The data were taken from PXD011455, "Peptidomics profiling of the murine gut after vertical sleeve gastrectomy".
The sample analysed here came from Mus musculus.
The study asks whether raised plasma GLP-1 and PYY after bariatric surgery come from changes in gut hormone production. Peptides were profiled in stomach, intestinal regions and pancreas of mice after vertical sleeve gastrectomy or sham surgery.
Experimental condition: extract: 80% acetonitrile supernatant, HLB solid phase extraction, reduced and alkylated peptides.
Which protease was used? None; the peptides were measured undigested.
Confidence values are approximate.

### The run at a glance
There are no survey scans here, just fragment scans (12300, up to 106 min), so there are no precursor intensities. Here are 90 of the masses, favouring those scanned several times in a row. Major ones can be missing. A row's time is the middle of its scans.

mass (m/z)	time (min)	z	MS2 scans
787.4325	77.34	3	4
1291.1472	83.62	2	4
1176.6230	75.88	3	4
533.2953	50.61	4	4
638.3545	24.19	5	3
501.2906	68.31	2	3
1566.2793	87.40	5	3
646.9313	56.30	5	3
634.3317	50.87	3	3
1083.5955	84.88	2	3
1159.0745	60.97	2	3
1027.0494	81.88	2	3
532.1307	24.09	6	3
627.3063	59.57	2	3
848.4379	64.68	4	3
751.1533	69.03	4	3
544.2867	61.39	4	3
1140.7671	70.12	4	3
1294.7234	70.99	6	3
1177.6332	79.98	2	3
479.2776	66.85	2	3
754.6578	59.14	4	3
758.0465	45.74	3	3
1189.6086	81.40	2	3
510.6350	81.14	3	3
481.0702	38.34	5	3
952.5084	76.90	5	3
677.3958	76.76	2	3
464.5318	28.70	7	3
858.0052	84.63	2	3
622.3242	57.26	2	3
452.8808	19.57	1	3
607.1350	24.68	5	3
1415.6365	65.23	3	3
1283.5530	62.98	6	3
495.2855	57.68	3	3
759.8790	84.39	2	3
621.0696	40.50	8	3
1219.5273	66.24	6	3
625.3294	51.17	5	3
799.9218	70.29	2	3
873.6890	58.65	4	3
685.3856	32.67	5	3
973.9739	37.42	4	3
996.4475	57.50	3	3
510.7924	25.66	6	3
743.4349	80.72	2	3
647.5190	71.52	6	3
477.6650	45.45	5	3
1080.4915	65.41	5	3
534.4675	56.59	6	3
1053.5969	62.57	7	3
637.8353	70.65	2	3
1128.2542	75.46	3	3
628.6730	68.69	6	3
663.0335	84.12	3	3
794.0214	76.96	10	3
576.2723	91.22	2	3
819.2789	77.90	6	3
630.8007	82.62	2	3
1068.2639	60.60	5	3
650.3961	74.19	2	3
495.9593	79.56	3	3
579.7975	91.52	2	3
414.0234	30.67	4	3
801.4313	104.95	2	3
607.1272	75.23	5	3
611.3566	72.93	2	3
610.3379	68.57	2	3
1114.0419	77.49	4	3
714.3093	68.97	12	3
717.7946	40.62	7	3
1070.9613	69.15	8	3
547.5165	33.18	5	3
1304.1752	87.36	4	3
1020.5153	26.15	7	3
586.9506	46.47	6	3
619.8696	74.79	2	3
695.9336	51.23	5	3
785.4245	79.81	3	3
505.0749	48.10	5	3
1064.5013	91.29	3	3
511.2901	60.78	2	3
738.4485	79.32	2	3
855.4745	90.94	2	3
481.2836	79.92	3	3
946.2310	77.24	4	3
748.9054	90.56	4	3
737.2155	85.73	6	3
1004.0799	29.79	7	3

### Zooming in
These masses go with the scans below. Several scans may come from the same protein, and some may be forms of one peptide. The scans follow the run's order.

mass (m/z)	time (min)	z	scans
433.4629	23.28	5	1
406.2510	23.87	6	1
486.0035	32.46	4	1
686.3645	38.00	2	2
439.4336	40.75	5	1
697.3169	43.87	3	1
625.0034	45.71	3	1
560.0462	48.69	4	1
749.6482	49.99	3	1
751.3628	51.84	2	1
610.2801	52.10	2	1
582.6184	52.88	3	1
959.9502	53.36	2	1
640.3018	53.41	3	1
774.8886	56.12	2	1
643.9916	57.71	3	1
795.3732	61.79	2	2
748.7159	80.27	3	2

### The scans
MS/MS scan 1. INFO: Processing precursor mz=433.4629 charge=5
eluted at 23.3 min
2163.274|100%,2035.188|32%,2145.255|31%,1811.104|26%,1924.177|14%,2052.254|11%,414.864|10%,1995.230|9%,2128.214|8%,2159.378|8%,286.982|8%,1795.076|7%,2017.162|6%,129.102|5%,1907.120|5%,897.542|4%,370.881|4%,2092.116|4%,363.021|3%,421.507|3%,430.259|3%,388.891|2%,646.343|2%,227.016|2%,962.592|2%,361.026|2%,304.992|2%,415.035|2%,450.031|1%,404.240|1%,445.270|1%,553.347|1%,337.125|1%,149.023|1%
Peak identities:
- y14, 1811.104
- y15 +L, 1924.177
- y15(2+), 962.592
- y16 +A, 1995.230
- y17 +G, 2052.254
- b6, 646.343
- b17, 2017.162
- y1-18, 129.102
- y14-17(2+), 897.542
- y17-17, 2035.188
- prec, 2163.274
ID: (pyro)-QGALHRVPLRRHQSLRKK
How sure: fairly confident, 90%
Next best: n/a
From: Cathepsin E (Ctse, P70269)

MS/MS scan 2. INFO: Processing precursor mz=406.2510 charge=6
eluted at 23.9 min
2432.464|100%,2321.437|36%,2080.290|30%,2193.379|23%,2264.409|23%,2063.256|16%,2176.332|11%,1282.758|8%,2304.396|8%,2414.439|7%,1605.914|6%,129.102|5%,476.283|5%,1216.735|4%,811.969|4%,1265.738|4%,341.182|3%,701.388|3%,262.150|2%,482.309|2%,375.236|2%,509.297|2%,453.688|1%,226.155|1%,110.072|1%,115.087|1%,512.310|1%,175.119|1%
Compared with scan 1, the neutral mass is about 269.18 Da heavier. Shifted by that mass: scan 1's y14 to 2080.290 (y16 here), y15 to 2193.379 (y17 here), y16 to 2264.409 (y18 here), y17 to 2321.437 (y19 here).
Peak identities:
- y1 +R, 175.119
- y16, 2080.290
- y17 +L, 2193.379
- y18 +A, 2264.409
- y19 +G, 2321.437
- y16-17, 2063.256
- y17-17, 2176.332
- y19-17, 2304.396
- prec(2+), 1216.735
- prec, 2432.464
- imm H, 110.072
ID: (pyro)-QGALHRVPLRRHQSLRKKLR
How sure: fairly confident, 85%
Next best: n/a
From: Cathepsin E (Ctse, P70269)

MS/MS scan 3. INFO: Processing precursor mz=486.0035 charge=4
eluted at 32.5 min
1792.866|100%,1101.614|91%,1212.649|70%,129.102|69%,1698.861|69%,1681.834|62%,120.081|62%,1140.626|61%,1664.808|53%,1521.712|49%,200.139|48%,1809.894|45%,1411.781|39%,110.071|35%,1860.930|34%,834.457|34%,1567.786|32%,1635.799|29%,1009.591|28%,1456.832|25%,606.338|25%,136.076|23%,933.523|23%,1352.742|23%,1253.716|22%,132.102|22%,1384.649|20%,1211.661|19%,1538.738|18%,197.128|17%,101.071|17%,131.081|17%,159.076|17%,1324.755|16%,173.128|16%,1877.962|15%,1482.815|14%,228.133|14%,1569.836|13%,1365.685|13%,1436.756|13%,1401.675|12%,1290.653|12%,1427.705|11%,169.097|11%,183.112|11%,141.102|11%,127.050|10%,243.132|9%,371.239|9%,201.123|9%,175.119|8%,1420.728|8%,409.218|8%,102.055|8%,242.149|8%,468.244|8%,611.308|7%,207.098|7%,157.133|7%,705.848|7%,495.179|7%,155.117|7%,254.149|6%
Peak identities:
- y1 +L, 132.102
- y15(4+), 468.244
- b2 +AS, 159.076
- b4 +LH, 409.218
- b12, 1420.728
- b13 +F, 1567.786
- b14 +N, 1681.834
- b15 +Q, 1809.894
- y2-18, 242.149
- y2-17, 243.132
- b3-18, 254.149
- b14-17, 1664.808
- b15-17, 1792.866
- a2, 131.081
- imm Q, 101.071
- imm H, 110.071
- imm F, 120.081
- imm Y, 136.076
ID: ASLHGRIYC(cam)KPHFNQL
How sure: fairly confident, 90%
Next best: n/a
From: LIM domain and actin-binding protein 1 (Lima1, Q9ERG0)

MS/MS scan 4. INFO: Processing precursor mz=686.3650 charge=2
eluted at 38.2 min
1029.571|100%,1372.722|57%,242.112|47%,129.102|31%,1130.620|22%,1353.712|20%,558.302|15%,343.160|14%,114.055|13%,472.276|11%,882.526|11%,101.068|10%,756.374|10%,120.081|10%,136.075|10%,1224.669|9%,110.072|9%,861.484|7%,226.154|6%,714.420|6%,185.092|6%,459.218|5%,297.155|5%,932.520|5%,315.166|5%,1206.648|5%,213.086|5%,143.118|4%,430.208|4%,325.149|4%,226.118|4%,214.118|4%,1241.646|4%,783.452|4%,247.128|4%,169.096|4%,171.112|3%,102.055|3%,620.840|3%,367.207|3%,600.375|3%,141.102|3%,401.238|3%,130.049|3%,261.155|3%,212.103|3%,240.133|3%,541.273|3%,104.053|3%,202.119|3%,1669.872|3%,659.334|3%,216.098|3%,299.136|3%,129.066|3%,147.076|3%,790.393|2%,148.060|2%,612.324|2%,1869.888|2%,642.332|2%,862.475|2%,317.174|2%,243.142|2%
Peak identities:
- y1 +E, 148.060
- y2 +V, 247.128
- y4 +PK, 472.276
- y5 +K, 600.375
- y6 +N, 714.420
- y7 +F, 861.484
- y8 +A, 932.520
- y9 +P, 1029.571
- y10 +T, 1130.620
- b1 +(ac)-A, 114.055
- b2 +Q, 242.112
- b3 +T, 343.160
- b11, 1224.669
- y1-18, 130.049
- y11-17, 1241.646
- y11-18(2+), 620.840
- b3-18, 325.149
- a2, 214.118
- a3, 315.166
- PA-28 internal, 141.102
- PA internal, 169.096
- KP internal, 226.154
- PAFN internal, 430.208
- PAFNK internal, 558.302
- imm E, 102.055
- imm F, 120.081
ID: (ac)-AQTPAFNKPKVE
How sure: confident, 99%
Next best: n/a
From: Adenosine deaminase (Ada, P03958)

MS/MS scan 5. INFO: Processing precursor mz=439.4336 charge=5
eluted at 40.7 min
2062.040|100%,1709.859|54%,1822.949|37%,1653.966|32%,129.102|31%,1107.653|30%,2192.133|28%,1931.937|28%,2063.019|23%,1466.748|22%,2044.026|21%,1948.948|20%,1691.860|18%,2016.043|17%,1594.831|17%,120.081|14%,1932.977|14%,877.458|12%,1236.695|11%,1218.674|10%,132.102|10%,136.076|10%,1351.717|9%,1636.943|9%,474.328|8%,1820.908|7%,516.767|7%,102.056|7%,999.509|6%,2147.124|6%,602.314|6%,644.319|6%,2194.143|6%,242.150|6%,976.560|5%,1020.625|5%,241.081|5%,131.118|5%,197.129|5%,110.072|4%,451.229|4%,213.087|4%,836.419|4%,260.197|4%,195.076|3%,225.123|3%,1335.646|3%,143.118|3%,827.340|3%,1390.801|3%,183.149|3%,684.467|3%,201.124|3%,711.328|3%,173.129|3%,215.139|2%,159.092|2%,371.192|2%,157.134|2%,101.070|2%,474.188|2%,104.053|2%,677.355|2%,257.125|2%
Peak identities:
- y1 +L, 132.102
- y8, 1020.625
- y9 +S, 1107.653
- y10 +E, 1236.695
- y11 +D, 1351.717
- y12 +D, 1466.748
- y13 +K, 1594.831
- y14 +D, 1709.859
- y15 +L, 1822.949
- b2 +IQ, 242.150
- b3 +E, 371.192
- b17, 2062.040
- y10-18, 1218.674
- y14-18, 1691.860
- y17-17, 2063.019
- b2-17, 225.123
- b17-18, 2044.026
- SL-28 internal, 173.129
- SL internal, 201.124
- imm Q, 101.070
- imm E, 102.056
- imm Y, 136.076
ID: IQELDKDDESLRKYKEAL
How sure: confident, 99%
Next best: n/a
From: Rho GDP-dissociation inhibitor 1 (Arhgdia, Q99PT1)

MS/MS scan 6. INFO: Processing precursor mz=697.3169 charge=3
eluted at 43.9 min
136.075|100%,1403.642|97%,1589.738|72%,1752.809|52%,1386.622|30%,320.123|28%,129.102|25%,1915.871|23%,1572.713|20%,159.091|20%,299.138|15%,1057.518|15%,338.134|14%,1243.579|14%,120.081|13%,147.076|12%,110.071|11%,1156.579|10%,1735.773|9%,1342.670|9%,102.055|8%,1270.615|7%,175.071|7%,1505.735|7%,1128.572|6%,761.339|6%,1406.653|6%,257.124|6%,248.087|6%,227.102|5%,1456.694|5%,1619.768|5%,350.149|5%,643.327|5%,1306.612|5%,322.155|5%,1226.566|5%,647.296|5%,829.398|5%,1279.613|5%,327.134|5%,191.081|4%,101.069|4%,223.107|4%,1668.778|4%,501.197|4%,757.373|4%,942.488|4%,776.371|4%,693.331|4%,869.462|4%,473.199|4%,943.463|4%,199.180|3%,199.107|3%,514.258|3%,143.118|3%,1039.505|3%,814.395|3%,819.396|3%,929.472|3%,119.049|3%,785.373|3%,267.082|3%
Peak identities:
- y2 +ND, 248.087
- y6, 647.296
- y7 +N, 761.339
- y11, 1306.612
- y13 +WP, 1589.738
- y14 +Y, 1752.809
- y15 +Y, 1915.871
- b2 +SS, 175.071
- b3 +Y, 338.134
- b4 +Y, 501.197
- y12-17, 1386.622
- y12-18(2+), 693.331
- y13-17, 1572.713
- y14-17, 1735.773
- b3-18, 320.123
- a2, 147.076
- a4, 473.199
- YY-28 internal, 299.138
- YW-28 internal, 322.155
- YY internal, 327.134
- YW internal, 350.149
- PRNFQ internal, 643.327
- PRNFQN internal, 757.373
- imm Q, 101.069
- imm F, 120.081
- imm Y, 136.075
- imm W, 159.091
ID: SSYYWPRNFQNGKDVND
How sure: confident, 98%
Next best: n/a
From: Alpha-amylase 1 (Amy1, P00687)

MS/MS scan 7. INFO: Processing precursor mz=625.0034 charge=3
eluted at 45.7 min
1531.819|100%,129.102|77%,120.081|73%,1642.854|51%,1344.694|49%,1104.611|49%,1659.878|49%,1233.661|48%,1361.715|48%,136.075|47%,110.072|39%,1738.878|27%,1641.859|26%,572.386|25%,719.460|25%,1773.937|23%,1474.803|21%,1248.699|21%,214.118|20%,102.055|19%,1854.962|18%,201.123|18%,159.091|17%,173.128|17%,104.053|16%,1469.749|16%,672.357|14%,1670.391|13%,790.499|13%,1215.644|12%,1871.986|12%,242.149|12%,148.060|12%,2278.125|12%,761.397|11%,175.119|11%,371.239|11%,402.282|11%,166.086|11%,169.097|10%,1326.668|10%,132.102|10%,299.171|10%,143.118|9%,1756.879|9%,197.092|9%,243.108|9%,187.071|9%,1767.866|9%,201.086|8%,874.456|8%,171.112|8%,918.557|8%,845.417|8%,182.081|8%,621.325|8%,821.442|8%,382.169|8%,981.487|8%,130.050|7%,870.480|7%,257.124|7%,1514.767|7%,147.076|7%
Peak identities:
- y1 +R, 175.119
- y3 +KV, 402.282
- y5 +GI, 572.386
- y6 +F, 719.460
- y7 +A, 790.499
- y8 +Q, 918.557
- y10 +GE, 1104.611
- y11 +E, 1233.661
- y12 +Q, 1361.715
- y13 +L, 1474.803
- y14 +G, 1531.819
- y15 +Q, 1659.878
- y16 +N, 1773.937
- b2 +VN, 214.118
- y11-18, 1215.644
- y12-17, 1344.694
- y12-18(2+), 672.357
- y15-18, 1641.859
- y15-17, 1642.854
- y15-18(2+), 821.442
- y16-17, 1756.879
- b2-17, 197.092
- b4-17, 382.169
- GL-28 internal, 143.118
- GL internal, 171.112
- EG internal, 187.071
- LQ internal, 242.149
- NQ internal, 243.108
- QGL internal, 299.171
- imm E, 102.055
- imm F, 120.081
ID: VNQGLQEGEQAFGIKVR
How sure: confident, 99%
Next best: n/a
From: Adenosine deaminase (Ada, P03958)

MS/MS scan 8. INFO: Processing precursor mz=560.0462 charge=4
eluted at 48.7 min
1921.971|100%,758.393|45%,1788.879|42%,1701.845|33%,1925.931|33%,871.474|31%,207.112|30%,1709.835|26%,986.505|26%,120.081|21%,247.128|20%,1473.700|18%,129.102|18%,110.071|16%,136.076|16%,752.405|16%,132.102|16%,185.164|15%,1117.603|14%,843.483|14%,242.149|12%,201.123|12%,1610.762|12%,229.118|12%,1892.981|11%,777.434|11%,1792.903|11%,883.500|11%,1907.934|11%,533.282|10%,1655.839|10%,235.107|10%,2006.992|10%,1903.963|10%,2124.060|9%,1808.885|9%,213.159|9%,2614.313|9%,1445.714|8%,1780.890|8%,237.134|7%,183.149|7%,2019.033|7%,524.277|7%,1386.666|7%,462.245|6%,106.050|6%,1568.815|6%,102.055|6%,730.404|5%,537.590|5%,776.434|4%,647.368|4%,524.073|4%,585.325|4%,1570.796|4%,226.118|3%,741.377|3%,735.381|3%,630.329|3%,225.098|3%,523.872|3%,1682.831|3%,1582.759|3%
Peak identities:
- y1 +S, 106.050
- y13, 1701.845
- y14 +S, 1788.879
- y15 +H, 1925.931
- y17 +VV, 2124.060
- b2 +IV, 213.159
- b15, 1921.971
- b16 +P, 2019.033
- y2-18, 201.123
- y15-18, 1907.934
- y16-18, 2006.992
- b15-18, 1903.963
- a2, 185.164
- imm E, 102.055
- imm H, 110.071
- imm Y, 136.076
ID: IVVHSPSRPWWERYQPIS
How sure: fairly confident, 90%
Next best: n/a
From: Alpha-amylase 1 (Amy1, P00687)

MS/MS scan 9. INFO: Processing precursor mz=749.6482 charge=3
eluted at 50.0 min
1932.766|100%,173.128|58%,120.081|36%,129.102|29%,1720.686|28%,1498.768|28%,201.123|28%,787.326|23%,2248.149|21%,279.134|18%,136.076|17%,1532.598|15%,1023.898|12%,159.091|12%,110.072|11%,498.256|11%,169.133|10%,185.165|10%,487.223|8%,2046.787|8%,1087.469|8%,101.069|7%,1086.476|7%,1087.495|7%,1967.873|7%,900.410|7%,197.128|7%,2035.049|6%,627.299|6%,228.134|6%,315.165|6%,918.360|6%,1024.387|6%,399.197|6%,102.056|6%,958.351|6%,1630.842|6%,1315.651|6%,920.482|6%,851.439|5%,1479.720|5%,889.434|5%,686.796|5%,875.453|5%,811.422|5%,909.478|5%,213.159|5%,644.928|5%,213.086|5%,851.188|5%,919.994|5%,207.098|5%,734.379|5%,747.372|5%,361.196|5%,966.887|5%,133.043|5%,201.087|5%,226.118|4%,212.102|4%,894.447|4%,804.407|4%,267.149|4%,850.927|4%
Peak identities:
- y2 +RW, 361.196
- y3 +H, 498.256
- y4 +E, 627.299
- y5 +C(cam), 787.326
- y6 +I, 900.410
- y7 +W, 1086.476
- y10(2+) +GND, 686.796
- y11 +C(cam), 1532.598
- y13 +ST, 1720.686
- y14(2+) +D, 918.360
- y15 +P, 1932.766
- y15(2+), 966.887
- y15(3+), 644.928
- y16 +N, 2046.787
- y16(2+), 1023.898
- b2 +SI, 201.123
- b3 +N, 315.165
- a2, 173.128
- NP internal, 212.102
- PD internal, 213.086
- IN internal, 228.134
- imm E, 102.056
- imm H, 110.072
- imm C(cam), 133.043
- imm W, 159.091
ID: SINPDSTC(cam)GNDWIC(cam)EHRW
How sure: confident, 99%
Next best: n/a
From: Alpha-amylase 1 (Amy1, P00687)

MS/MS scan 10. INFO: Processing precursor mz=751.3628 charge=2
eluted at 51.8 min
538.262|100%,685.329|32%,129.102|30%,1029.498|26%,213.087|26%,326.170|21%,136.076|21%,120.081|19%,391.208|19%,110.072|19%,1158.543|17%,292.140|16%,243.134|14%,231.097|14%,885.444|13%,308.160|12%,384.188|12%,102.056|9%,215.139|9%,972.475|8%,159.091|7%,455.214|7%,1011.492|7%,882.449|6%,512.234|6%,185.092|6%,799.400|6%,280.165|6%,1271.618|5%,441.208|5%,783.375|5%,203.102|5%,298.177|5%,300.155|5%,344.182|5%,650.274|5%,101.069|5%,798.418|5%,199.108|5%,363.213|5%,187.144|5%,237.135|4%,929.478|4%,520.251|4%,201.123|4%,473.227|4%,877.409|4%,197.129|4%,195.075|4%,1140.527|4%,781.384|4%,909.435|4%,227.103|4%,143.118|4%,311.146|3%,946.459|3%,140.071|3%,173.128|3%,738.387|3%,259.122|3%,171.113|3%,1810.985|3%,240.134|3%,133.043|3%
Peak identities:
- y3 +HVE, 384.188
- y4 +G, 441.208
- y5 +P, 538.262
- y6 +F, 685.329
- y7 +L, 798.418
- y8 +S, 885.444
- y9 +S, 972.475
- y10 +G, 1029.498
- y11 +E, 1158.543
- y12 +I, 1271.618
- b2 +ET, 231.097
- b3 +I, 344.182
- b4 +E, 473.227
- y5-18, 520.251
- y10-18, 1011.492
- y11-18, 1140.527
- b2-18, 213.087
- b3-18, 326.170
- b4-18, 455.214
- b5-18, 512.234
- b9-18, 946.459
- a1, 102.056
- a2, 203.102
- SL-28 internal, 173.128
- TI-28 internal, 187.144
- TI-18 internal, 197.129
- SL internal, 201.123
- TI internal, 215.139
- HV internal, 237.135
- IE internal, 243.134
- PGH internal, 292.140
- IEG internal, 300.155
- PGHV internal, 391.208
- imm H, 110.072
- imm F, 120.081
ID: ETIEGSSLFPGHVE
How sure: confident, 99%
Next best: n/a
From: Adenosine deaminase (Ada, P03958)

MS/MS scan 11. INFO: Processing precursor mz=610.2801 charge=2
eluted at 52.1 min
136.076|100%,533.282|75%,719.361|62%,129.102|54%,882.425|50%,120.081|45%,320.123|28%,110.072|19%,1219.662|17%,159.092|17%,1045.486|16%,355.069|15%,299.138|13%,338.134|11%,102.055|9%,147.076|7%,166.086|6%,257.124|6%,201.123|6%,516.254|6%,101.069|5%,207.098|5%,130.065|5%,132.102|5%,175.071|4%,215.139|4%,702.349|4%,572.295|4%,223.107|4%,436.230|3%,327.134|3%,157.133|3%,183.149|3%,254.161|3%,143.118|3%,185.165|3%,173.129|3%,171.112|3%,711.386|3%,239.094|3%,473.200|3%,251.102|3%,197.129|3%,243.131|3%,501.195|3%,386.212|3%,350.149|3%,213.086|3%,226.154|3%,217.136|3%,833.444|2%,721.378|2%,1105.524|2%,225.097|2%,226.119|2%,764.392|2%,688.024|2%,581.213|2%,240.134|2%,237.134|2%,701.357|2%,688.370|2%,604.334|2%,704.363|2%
Relative to scan 6, this peptide measures about 870.38 Da lighter. The peaks in common include that scan's b2, b3 and b4. Moved by the same mass: that scan's y11 to 436.230 (y3 here), y13 to 719.361 (y5 here), y14 to 882.425 (y6 here), y15 to 1045.486 (y7 here).
Peak identities:
- y1 +F, 166.086
- y3 +RN, 436.230
- y4 +P, 533.282
- y5 +W, 719.361
- y6 +Y, 882.425
- y7 +Y, 1045.486
- b2 +SS, 175.071
- b3 +Y, 338.134
- b4 +Y, 501.195
- y4-17, 516.254
- b3-18, 320.123
- a2, 147.076
- a4, 473.200
- SY-28 internal, 223.107
- SY internal, 251.102
- PR internal, 254.161
- YY-28 internal, 299.138
- YY internal, 327.134
- YW internal, 350.149
- imm F, 120.081
- imm Y, 136.076
- imm W, 159.092
ID: SSYYWPRNF
How sure: fairly confident, 95%
Next best: n/a
From: Alpha-amylase 1 (Amy1, P00687)

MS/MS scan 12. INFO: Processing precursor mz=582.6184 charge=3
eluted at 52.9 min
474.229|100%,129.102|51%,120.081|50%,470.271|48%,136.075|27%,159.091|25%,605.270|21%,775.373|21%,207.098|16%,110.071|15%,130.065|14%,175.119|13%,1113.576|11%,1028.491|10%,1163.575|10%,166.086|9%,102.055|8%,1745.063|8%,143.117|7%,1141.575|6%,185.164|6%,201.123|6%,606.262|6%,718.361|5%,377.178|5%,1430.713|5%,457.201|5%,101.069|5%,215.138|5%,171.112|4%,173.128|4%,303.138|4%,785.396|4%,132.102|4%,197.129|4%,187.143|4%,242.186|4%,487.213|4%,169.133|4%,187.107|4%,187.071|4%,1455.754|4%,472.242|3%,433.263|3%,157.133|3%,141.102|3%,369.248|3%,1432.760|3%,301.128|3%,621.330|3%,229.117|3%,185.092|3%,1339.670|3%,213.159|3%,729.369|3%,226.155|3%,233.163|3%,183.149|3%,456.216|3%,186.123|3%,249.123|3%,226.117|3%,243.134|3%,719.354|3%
Peak identities:
- y1 +R, 175.119
- y3 +SD, 377.178
- y4 +P, 474.229
- y5 +M, 605.270
- y5(2+), 303.138
- y6 +L, 718.361
- y7 +G, 775.373
- b2 +LK, 242.186
- b7, 785.396
- b9 +WG, 1028.491
- b10 +L, 1141.575
- y4-18, 456.216
- y4-17, 457.201
- a10, 1113.576
- GWG internal, 301.128
- imm E, 102.055
- imm W, 159.091
ID: LKNWGEGWGLMPSDR
How sure: confident, 99%
Next best: n/a
From: Alpha-amylase 1 (Amy1, P00687)

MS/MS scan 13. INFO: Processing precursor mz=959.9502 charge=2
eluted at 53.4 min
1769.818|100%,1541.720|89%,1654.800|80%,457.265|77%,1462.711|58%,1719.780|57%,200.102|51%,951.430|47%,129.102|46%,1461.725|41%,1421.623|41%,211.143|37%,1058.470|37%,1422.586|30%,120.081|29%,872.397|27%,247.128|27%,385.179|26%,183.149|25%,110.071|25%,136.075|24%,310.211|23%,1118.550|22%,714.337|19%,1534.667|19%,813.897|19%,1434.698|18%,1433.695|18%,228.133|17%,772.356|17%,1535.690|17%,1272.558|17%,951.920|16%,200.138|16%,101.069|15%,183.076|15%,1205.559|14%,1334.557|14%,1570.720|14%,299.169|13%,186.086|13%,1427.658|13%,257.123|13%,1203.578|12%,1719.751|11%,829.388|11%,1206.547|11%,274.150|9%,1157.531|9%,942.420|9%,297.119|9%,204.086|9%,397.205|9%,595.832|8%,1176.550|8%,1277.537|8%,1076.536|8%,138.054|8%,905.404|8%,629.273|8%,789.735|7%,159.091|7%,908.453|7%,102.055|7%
Peak identities:
- y5, 629.273
- y7 +RS, 872.397
- y8 +W, 1058.470
- y9 +F, 1205.559
- y11 +SE, 1421.623
- y14 +GQL, 1719.780
- b2 +AQ, 200.102
- b3 +G, 257.123
- b4 +Q, 385.179
- b7 +LSE, 714.337
- b10 +FWR, 1203.578
- b12 +SH, 1427.658
- b13 +N, 1541.720
- b14 +L, 1654.800
- b15 +D, 1769.818
- b2-17, 183.076
- prec-17(2+), 951.430
- QG internal, 186.086
- NL-28 internal, 200.138
- NL internal, 228.133
- GQL internal, 299.169
- imm Q, 101.069
- imm E, 102.055
- imm H, 110.071
- imm F, 120.081
- imm W, 159.091
ID: AQGQLSEFWRSHNLDM
How sure: confident, 99%
Next best: n/a
From: Cathepsin E (Ctse, P70269)

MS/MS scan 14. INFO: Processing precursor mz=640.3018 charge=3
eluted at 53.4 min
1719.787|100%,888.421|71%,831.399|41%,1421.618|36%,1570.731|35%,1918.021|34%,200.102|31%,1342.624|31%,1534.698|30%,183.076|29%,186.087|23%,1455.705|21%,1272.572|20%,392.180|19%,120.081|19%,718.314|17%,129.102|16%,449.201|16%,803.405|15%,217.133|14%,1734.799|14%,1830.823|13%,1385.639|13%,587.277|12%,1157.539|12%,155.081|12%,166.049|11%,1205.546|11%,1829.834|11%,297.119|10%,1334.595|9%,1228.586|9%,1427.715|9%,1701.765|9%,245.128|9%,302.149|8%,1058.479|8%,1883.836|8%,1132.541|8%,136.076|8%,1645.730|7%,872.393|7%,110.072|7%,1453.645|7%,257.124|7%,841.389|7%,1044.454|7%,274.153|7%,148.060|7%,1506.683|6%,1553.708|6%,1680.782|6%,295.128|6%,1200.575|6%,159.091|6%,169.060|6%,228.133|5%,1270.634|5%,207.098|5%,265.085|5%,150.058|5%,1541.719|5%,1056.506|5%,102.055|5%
Same neutral mass as scan 13, in a different charge state and at about the same time. Recurring here: that scan's b2, b3, b13, y7, y8, y9, y11 and y14.
Peak identities:
- y1 +M, 150.058
- y2 +D, 265.085
- y7, 872.393
- y8 +W, 1058.479
- y9 +F, 1205.546
- y10 +E, 1334.595
- y11 +S, 1421.618
- y12 +L, 1534.698
- y14 +GQ, 1719.787
- b2 +AQ, 200.102
- b3 +G, 257.124
- b13, 1541.719
- y13-17, 1645.730
- y14-18, 1701.765
- y15-18, 1829.834
- y15-17, 1830.823
- b2-17, 183.076
- imm E, 102.055
- imm H, 110.072
- imm F, 120.081
- imm W, 159.091
ID: AQGQLSEFWRSHNLDM
How sure: confident, 99%
Next best: n/a
From: Cathepsin E (Ctse, P70269)

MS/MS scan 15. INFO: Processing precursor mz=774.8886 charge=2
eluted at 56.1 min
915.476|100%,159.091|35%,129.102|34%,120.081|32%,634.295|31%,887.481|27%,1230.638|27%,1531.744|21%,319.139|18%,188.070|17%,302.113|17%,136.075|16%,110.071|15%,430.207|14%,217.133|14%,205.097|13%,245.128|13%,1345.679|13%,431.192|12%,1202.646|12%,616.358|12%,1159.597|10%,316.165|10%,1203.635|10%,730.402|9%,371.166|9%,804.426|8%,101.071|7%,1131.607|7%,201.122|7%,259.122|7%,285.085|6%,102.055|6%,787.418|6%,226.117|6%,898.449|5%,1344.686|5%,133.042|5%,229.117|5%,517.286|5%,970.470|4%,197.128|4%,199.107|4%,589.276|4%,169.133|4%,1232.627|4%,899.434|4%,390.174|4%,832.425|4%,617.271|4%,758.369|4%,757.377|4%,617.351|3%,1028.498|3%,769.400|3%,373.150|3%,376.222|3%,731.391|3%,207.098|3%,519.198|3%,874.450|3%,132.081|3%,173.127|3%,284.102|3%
Peak identities:
- y1 +W, 205.097
- y2 +N, 319.139
- y3 +A, 390.174
- y5 +PF, 634.295
- b4, 517.286
- b5 +V, 616.358
- b6 +N, 730.402
- b7 +G, 787.418
- b8 +Q, 915.476
- b10 +PF, 1159.597
- b11 +A, 1230.638
- b12 +N, 1344.686
- y2-17, 302.113
- y3-17, 373.150
- y5-17, 617.271
- b7-18, 769.400
- b8-17, 898.449
- a8, 887.481
- a10, 1131.607
- a11, 1202.646
- PF-28 internal, 217.133
- QP internal, 226.117
- PF internal, 245.128
- PFA internal, 316.165
- GQPF internal, 430.207
- imm Q, 101.071
- imm F, 120.081
- imm W, 159.091
ID: FRNVVNGQPFANW
How sure: confident, 99%
Next best: n/a
From: Alpha-amylase 1 (Amy1, P00687)

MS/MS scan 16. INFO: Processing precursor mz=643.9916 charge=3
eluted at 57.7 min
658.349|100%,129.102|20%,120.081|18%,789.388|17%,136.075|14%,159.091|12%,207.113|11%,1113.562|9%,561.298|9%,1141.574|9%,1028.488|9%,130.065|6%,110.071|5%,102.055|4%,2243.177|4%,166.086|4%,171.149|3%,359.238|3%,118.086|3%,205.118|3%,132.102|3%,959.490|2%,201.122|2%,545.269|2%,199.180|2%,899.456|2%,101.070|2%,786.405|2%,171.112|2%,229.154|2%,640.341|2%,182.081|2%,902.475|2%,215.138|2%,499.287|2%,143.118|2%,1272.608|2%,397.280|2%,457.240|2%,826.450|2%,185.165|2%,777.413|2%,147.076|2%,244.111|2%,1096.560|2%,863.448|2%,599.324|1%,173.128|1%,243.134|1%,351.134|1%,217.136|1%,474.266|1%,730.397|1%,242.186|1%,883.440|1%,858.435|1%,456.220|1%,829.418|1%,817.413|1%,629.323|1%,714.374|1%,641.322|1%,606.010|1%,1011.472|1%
Relative to scan 12, this peptide measures about 184.12 Da heavier. Shared peaks include that scan's b2, b9 and b10. Shifted by that mass: scan 12's y1 to 359.238 (y3 here), y3 to 561.298 (y5 here), y4 to 658.349 (y6 here), y5 to 789.388 (y7 here), y6 to 902.475 (y8 here).
Peak identities:
- y1 +L, 132.102
- y3 +RA, 359.238
- y4 +D, 474.266
- y5 +S, 561.298
- y6 +P, 658.349
- y7 +M, 789.388
- y8 +L, 902.475
- y9 +G, 959.490
- b2 +LK, 242.186
- b5 +NWG, 599.324
- b9, 1028.488
- b10 +L, 1141.574
- b11 +M, 1272.608
- y4-17, 457.240
- y6-18, 640.341
- y6-17, 641.322
- b9-17, 1011.472
- GL-28 internal, 143.118
- GL internal, 171.112
- PSDR internal, 456.220
- imm E, 102.055
- imm W, 159.091
ID: LKNWGEGWGLMPSDRAL
How sure: confident, 99%
Next best: n/a
From: Alpha-amylase 1 (Amy1, P00687)

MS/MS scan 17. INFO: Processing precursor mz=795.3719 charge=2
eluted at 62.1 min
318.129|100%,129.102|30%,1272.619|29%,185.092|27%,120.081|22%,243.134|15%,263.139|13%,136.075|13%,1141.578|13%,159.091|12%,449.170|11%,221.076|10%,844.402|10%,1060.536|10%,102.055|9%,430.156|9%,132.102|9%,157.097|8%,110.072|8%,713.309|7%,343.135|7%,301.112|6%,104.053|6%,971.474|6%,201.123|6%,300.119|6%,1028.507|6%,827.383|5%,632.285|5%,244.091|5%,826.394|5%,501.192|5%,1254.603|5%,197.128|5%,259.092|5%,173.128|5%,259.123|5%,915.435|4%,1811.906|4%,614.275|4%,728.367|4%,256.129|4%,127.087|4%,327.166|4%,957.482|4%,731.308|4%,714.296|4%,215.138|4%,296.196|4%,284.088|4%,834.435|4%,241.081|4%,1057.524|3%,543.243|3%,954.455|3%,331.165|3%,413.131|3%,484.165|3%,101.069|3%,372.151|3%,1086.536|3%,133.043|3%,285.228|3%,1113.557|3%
Compared with scan 12, the neutral mass is about 156.10 Da lighter. Recurring here: that scan's b10. Shifted by that mass: that scan's y3 to 221.076 (y2 here), y4 to 318.129 (y3 here), y5 to 449.170 (y4 here).
Peak identities:
- y2 +SD, 221.076
- y3 +P, 318.129
- y4 +M, 449.170
- b6, 728.367
- b8 +GW, 971.474
- b10 +GL, 1141.578
- b11 +M, 1272.619
- y3-18, 300.119
- b8-17, 954.455
- b11-18, 1254.603
- GEG internal, 244.091
- imm E, 102.055
- imm M, 104.053
- imm W, 159.091
ID: LKNWGEGWGLMPSD
How sure: fairly confident, 90%
Next best: n/a
From: Alpha-amylase 1 (Amy1, P00687)

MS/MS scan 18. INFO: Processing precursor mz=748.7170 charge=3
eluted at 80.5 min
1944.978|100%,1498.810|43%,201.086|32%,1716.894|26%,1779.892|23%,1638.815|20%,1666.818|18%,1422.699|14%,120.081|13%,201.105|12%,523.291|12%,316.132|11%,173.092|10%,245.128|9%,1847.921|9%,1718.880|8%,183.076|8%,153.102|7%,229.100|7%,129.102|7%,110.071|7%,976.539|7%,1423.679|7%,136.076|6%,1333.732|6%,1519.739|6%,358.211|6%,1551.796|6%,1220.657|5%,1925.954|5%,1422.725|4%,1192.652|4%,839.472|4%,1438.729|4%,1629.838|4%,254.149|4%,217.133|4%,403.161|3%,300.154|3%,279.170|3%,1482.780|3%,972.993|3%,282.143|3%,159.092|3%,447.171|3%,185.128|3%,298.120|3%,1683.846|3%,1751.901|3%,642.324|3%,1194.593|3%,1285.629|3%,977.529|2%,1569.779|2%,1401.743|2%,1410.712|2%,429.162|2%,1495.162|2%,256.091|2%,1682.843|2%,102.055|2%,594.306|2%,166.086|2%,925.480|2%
Peak identities:
- y1 +F, 166.086
- y2 +L, 279.170
- y4 +PF, 523.291
- y11, 1401.743
- y12 +P, 1498.810
- y13 +M, 1629.838
- y14 +S, 1716.894
- y15 +M, 1847.921
- y16 +P, 1944.978
- y16(2+), 972.993
- b2 +EA, 201.086
- b3 +V, 300.154
- b2-18, 183.076
- b3-18, 282.143
- a1, 102.055
- a2, 173.092
- PM-28 internal, 201.105
- PF-28 internal, 217.133
- PM internal, 229.100
- PF internal, 245.128
- PMS-18 internal, 298.120
- PMS internal, 316.132
- PFL internal, 358.211
- PMSM internal, 447.171
- imm H, 110.071
- imm F, 120.081
ID: EAVPMSMPPILRFDHPFLF
How sure: confident, 99%
Next best: n/a
From: Alpha-1-antitrypsin 1-2 (Serpina1b, P22599)

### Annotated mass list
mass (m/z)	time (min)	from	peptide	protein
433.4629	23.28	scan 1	(pyro)-QGALHRVPLRRHQSLRKK	Ctse
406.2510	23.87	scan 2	(pyro)-QGALHRVPLRRHQSLRKKLR	Ctse
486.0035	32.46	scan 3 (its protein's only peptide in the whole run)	ASLHGRIYC(cam)KPHFNQL	Lima1 (rests on one peptide)
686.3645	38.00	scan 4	(ac)-AQTPAFNKPKVE	Ada
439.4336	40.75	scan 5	IQELDKDDESLRKYKEAL	Arhgdia
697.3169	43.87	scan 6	SSYYWPRNFQNGKDVND	Amy1
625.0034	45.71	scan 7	VNQGLQEGEQAFGIKVR	Ada
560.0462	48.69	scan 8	IVVHSPSRPWWERYQPIS	Amy1
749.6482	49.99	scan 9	SINPDSTC(cam)GNDWIC(cam)EHRW	Amy1
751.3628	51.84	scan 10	ETIEGSSLFPGHVE	Ada
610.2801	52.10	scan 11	SSYYWPRNF	Amy1
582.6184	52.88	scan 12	LKNWGEGWGLMPSDR	Amy1
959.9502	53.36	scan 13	AQGQLSEFWRSHNLDM	Ctse
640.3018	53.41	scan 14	AQGQLSEFWRSHNLDM	Ctse
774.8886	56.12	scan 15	FRNVVNGQPFANW	Amy1
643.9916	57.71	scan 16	LKNWGEGWGLMPSDRAL	Amy1
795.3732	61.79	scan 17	LKNWGEGWGLMPSD	Amy1
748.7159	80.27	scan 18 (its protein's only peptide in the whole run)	EAVPMSMPPILRFDHPFLF	Serpina1b (rests on one peptide)

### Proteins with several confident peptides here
- Scans 1, 2, 13 and 14: 3 peptides of Cathepsin E (Ctse, P70269). These scans cover residues 19-54 of its 397 residues.
- Scans 4, 7 and 10: 3 peptides of Adenosine deaminase (Ada, P03958). These scans cover residues 2-13, 133-149 and 186-199 of its 352 residues.
- Scans 6, 8, 9, 11, 12, 15, 16 and 17: 8 peptides of Alpha-amylase 1 (Amy1, P00687). These scans cover residues 64-81, 292-308, 355-371, 386-403 and 412-424 of its 511 residues.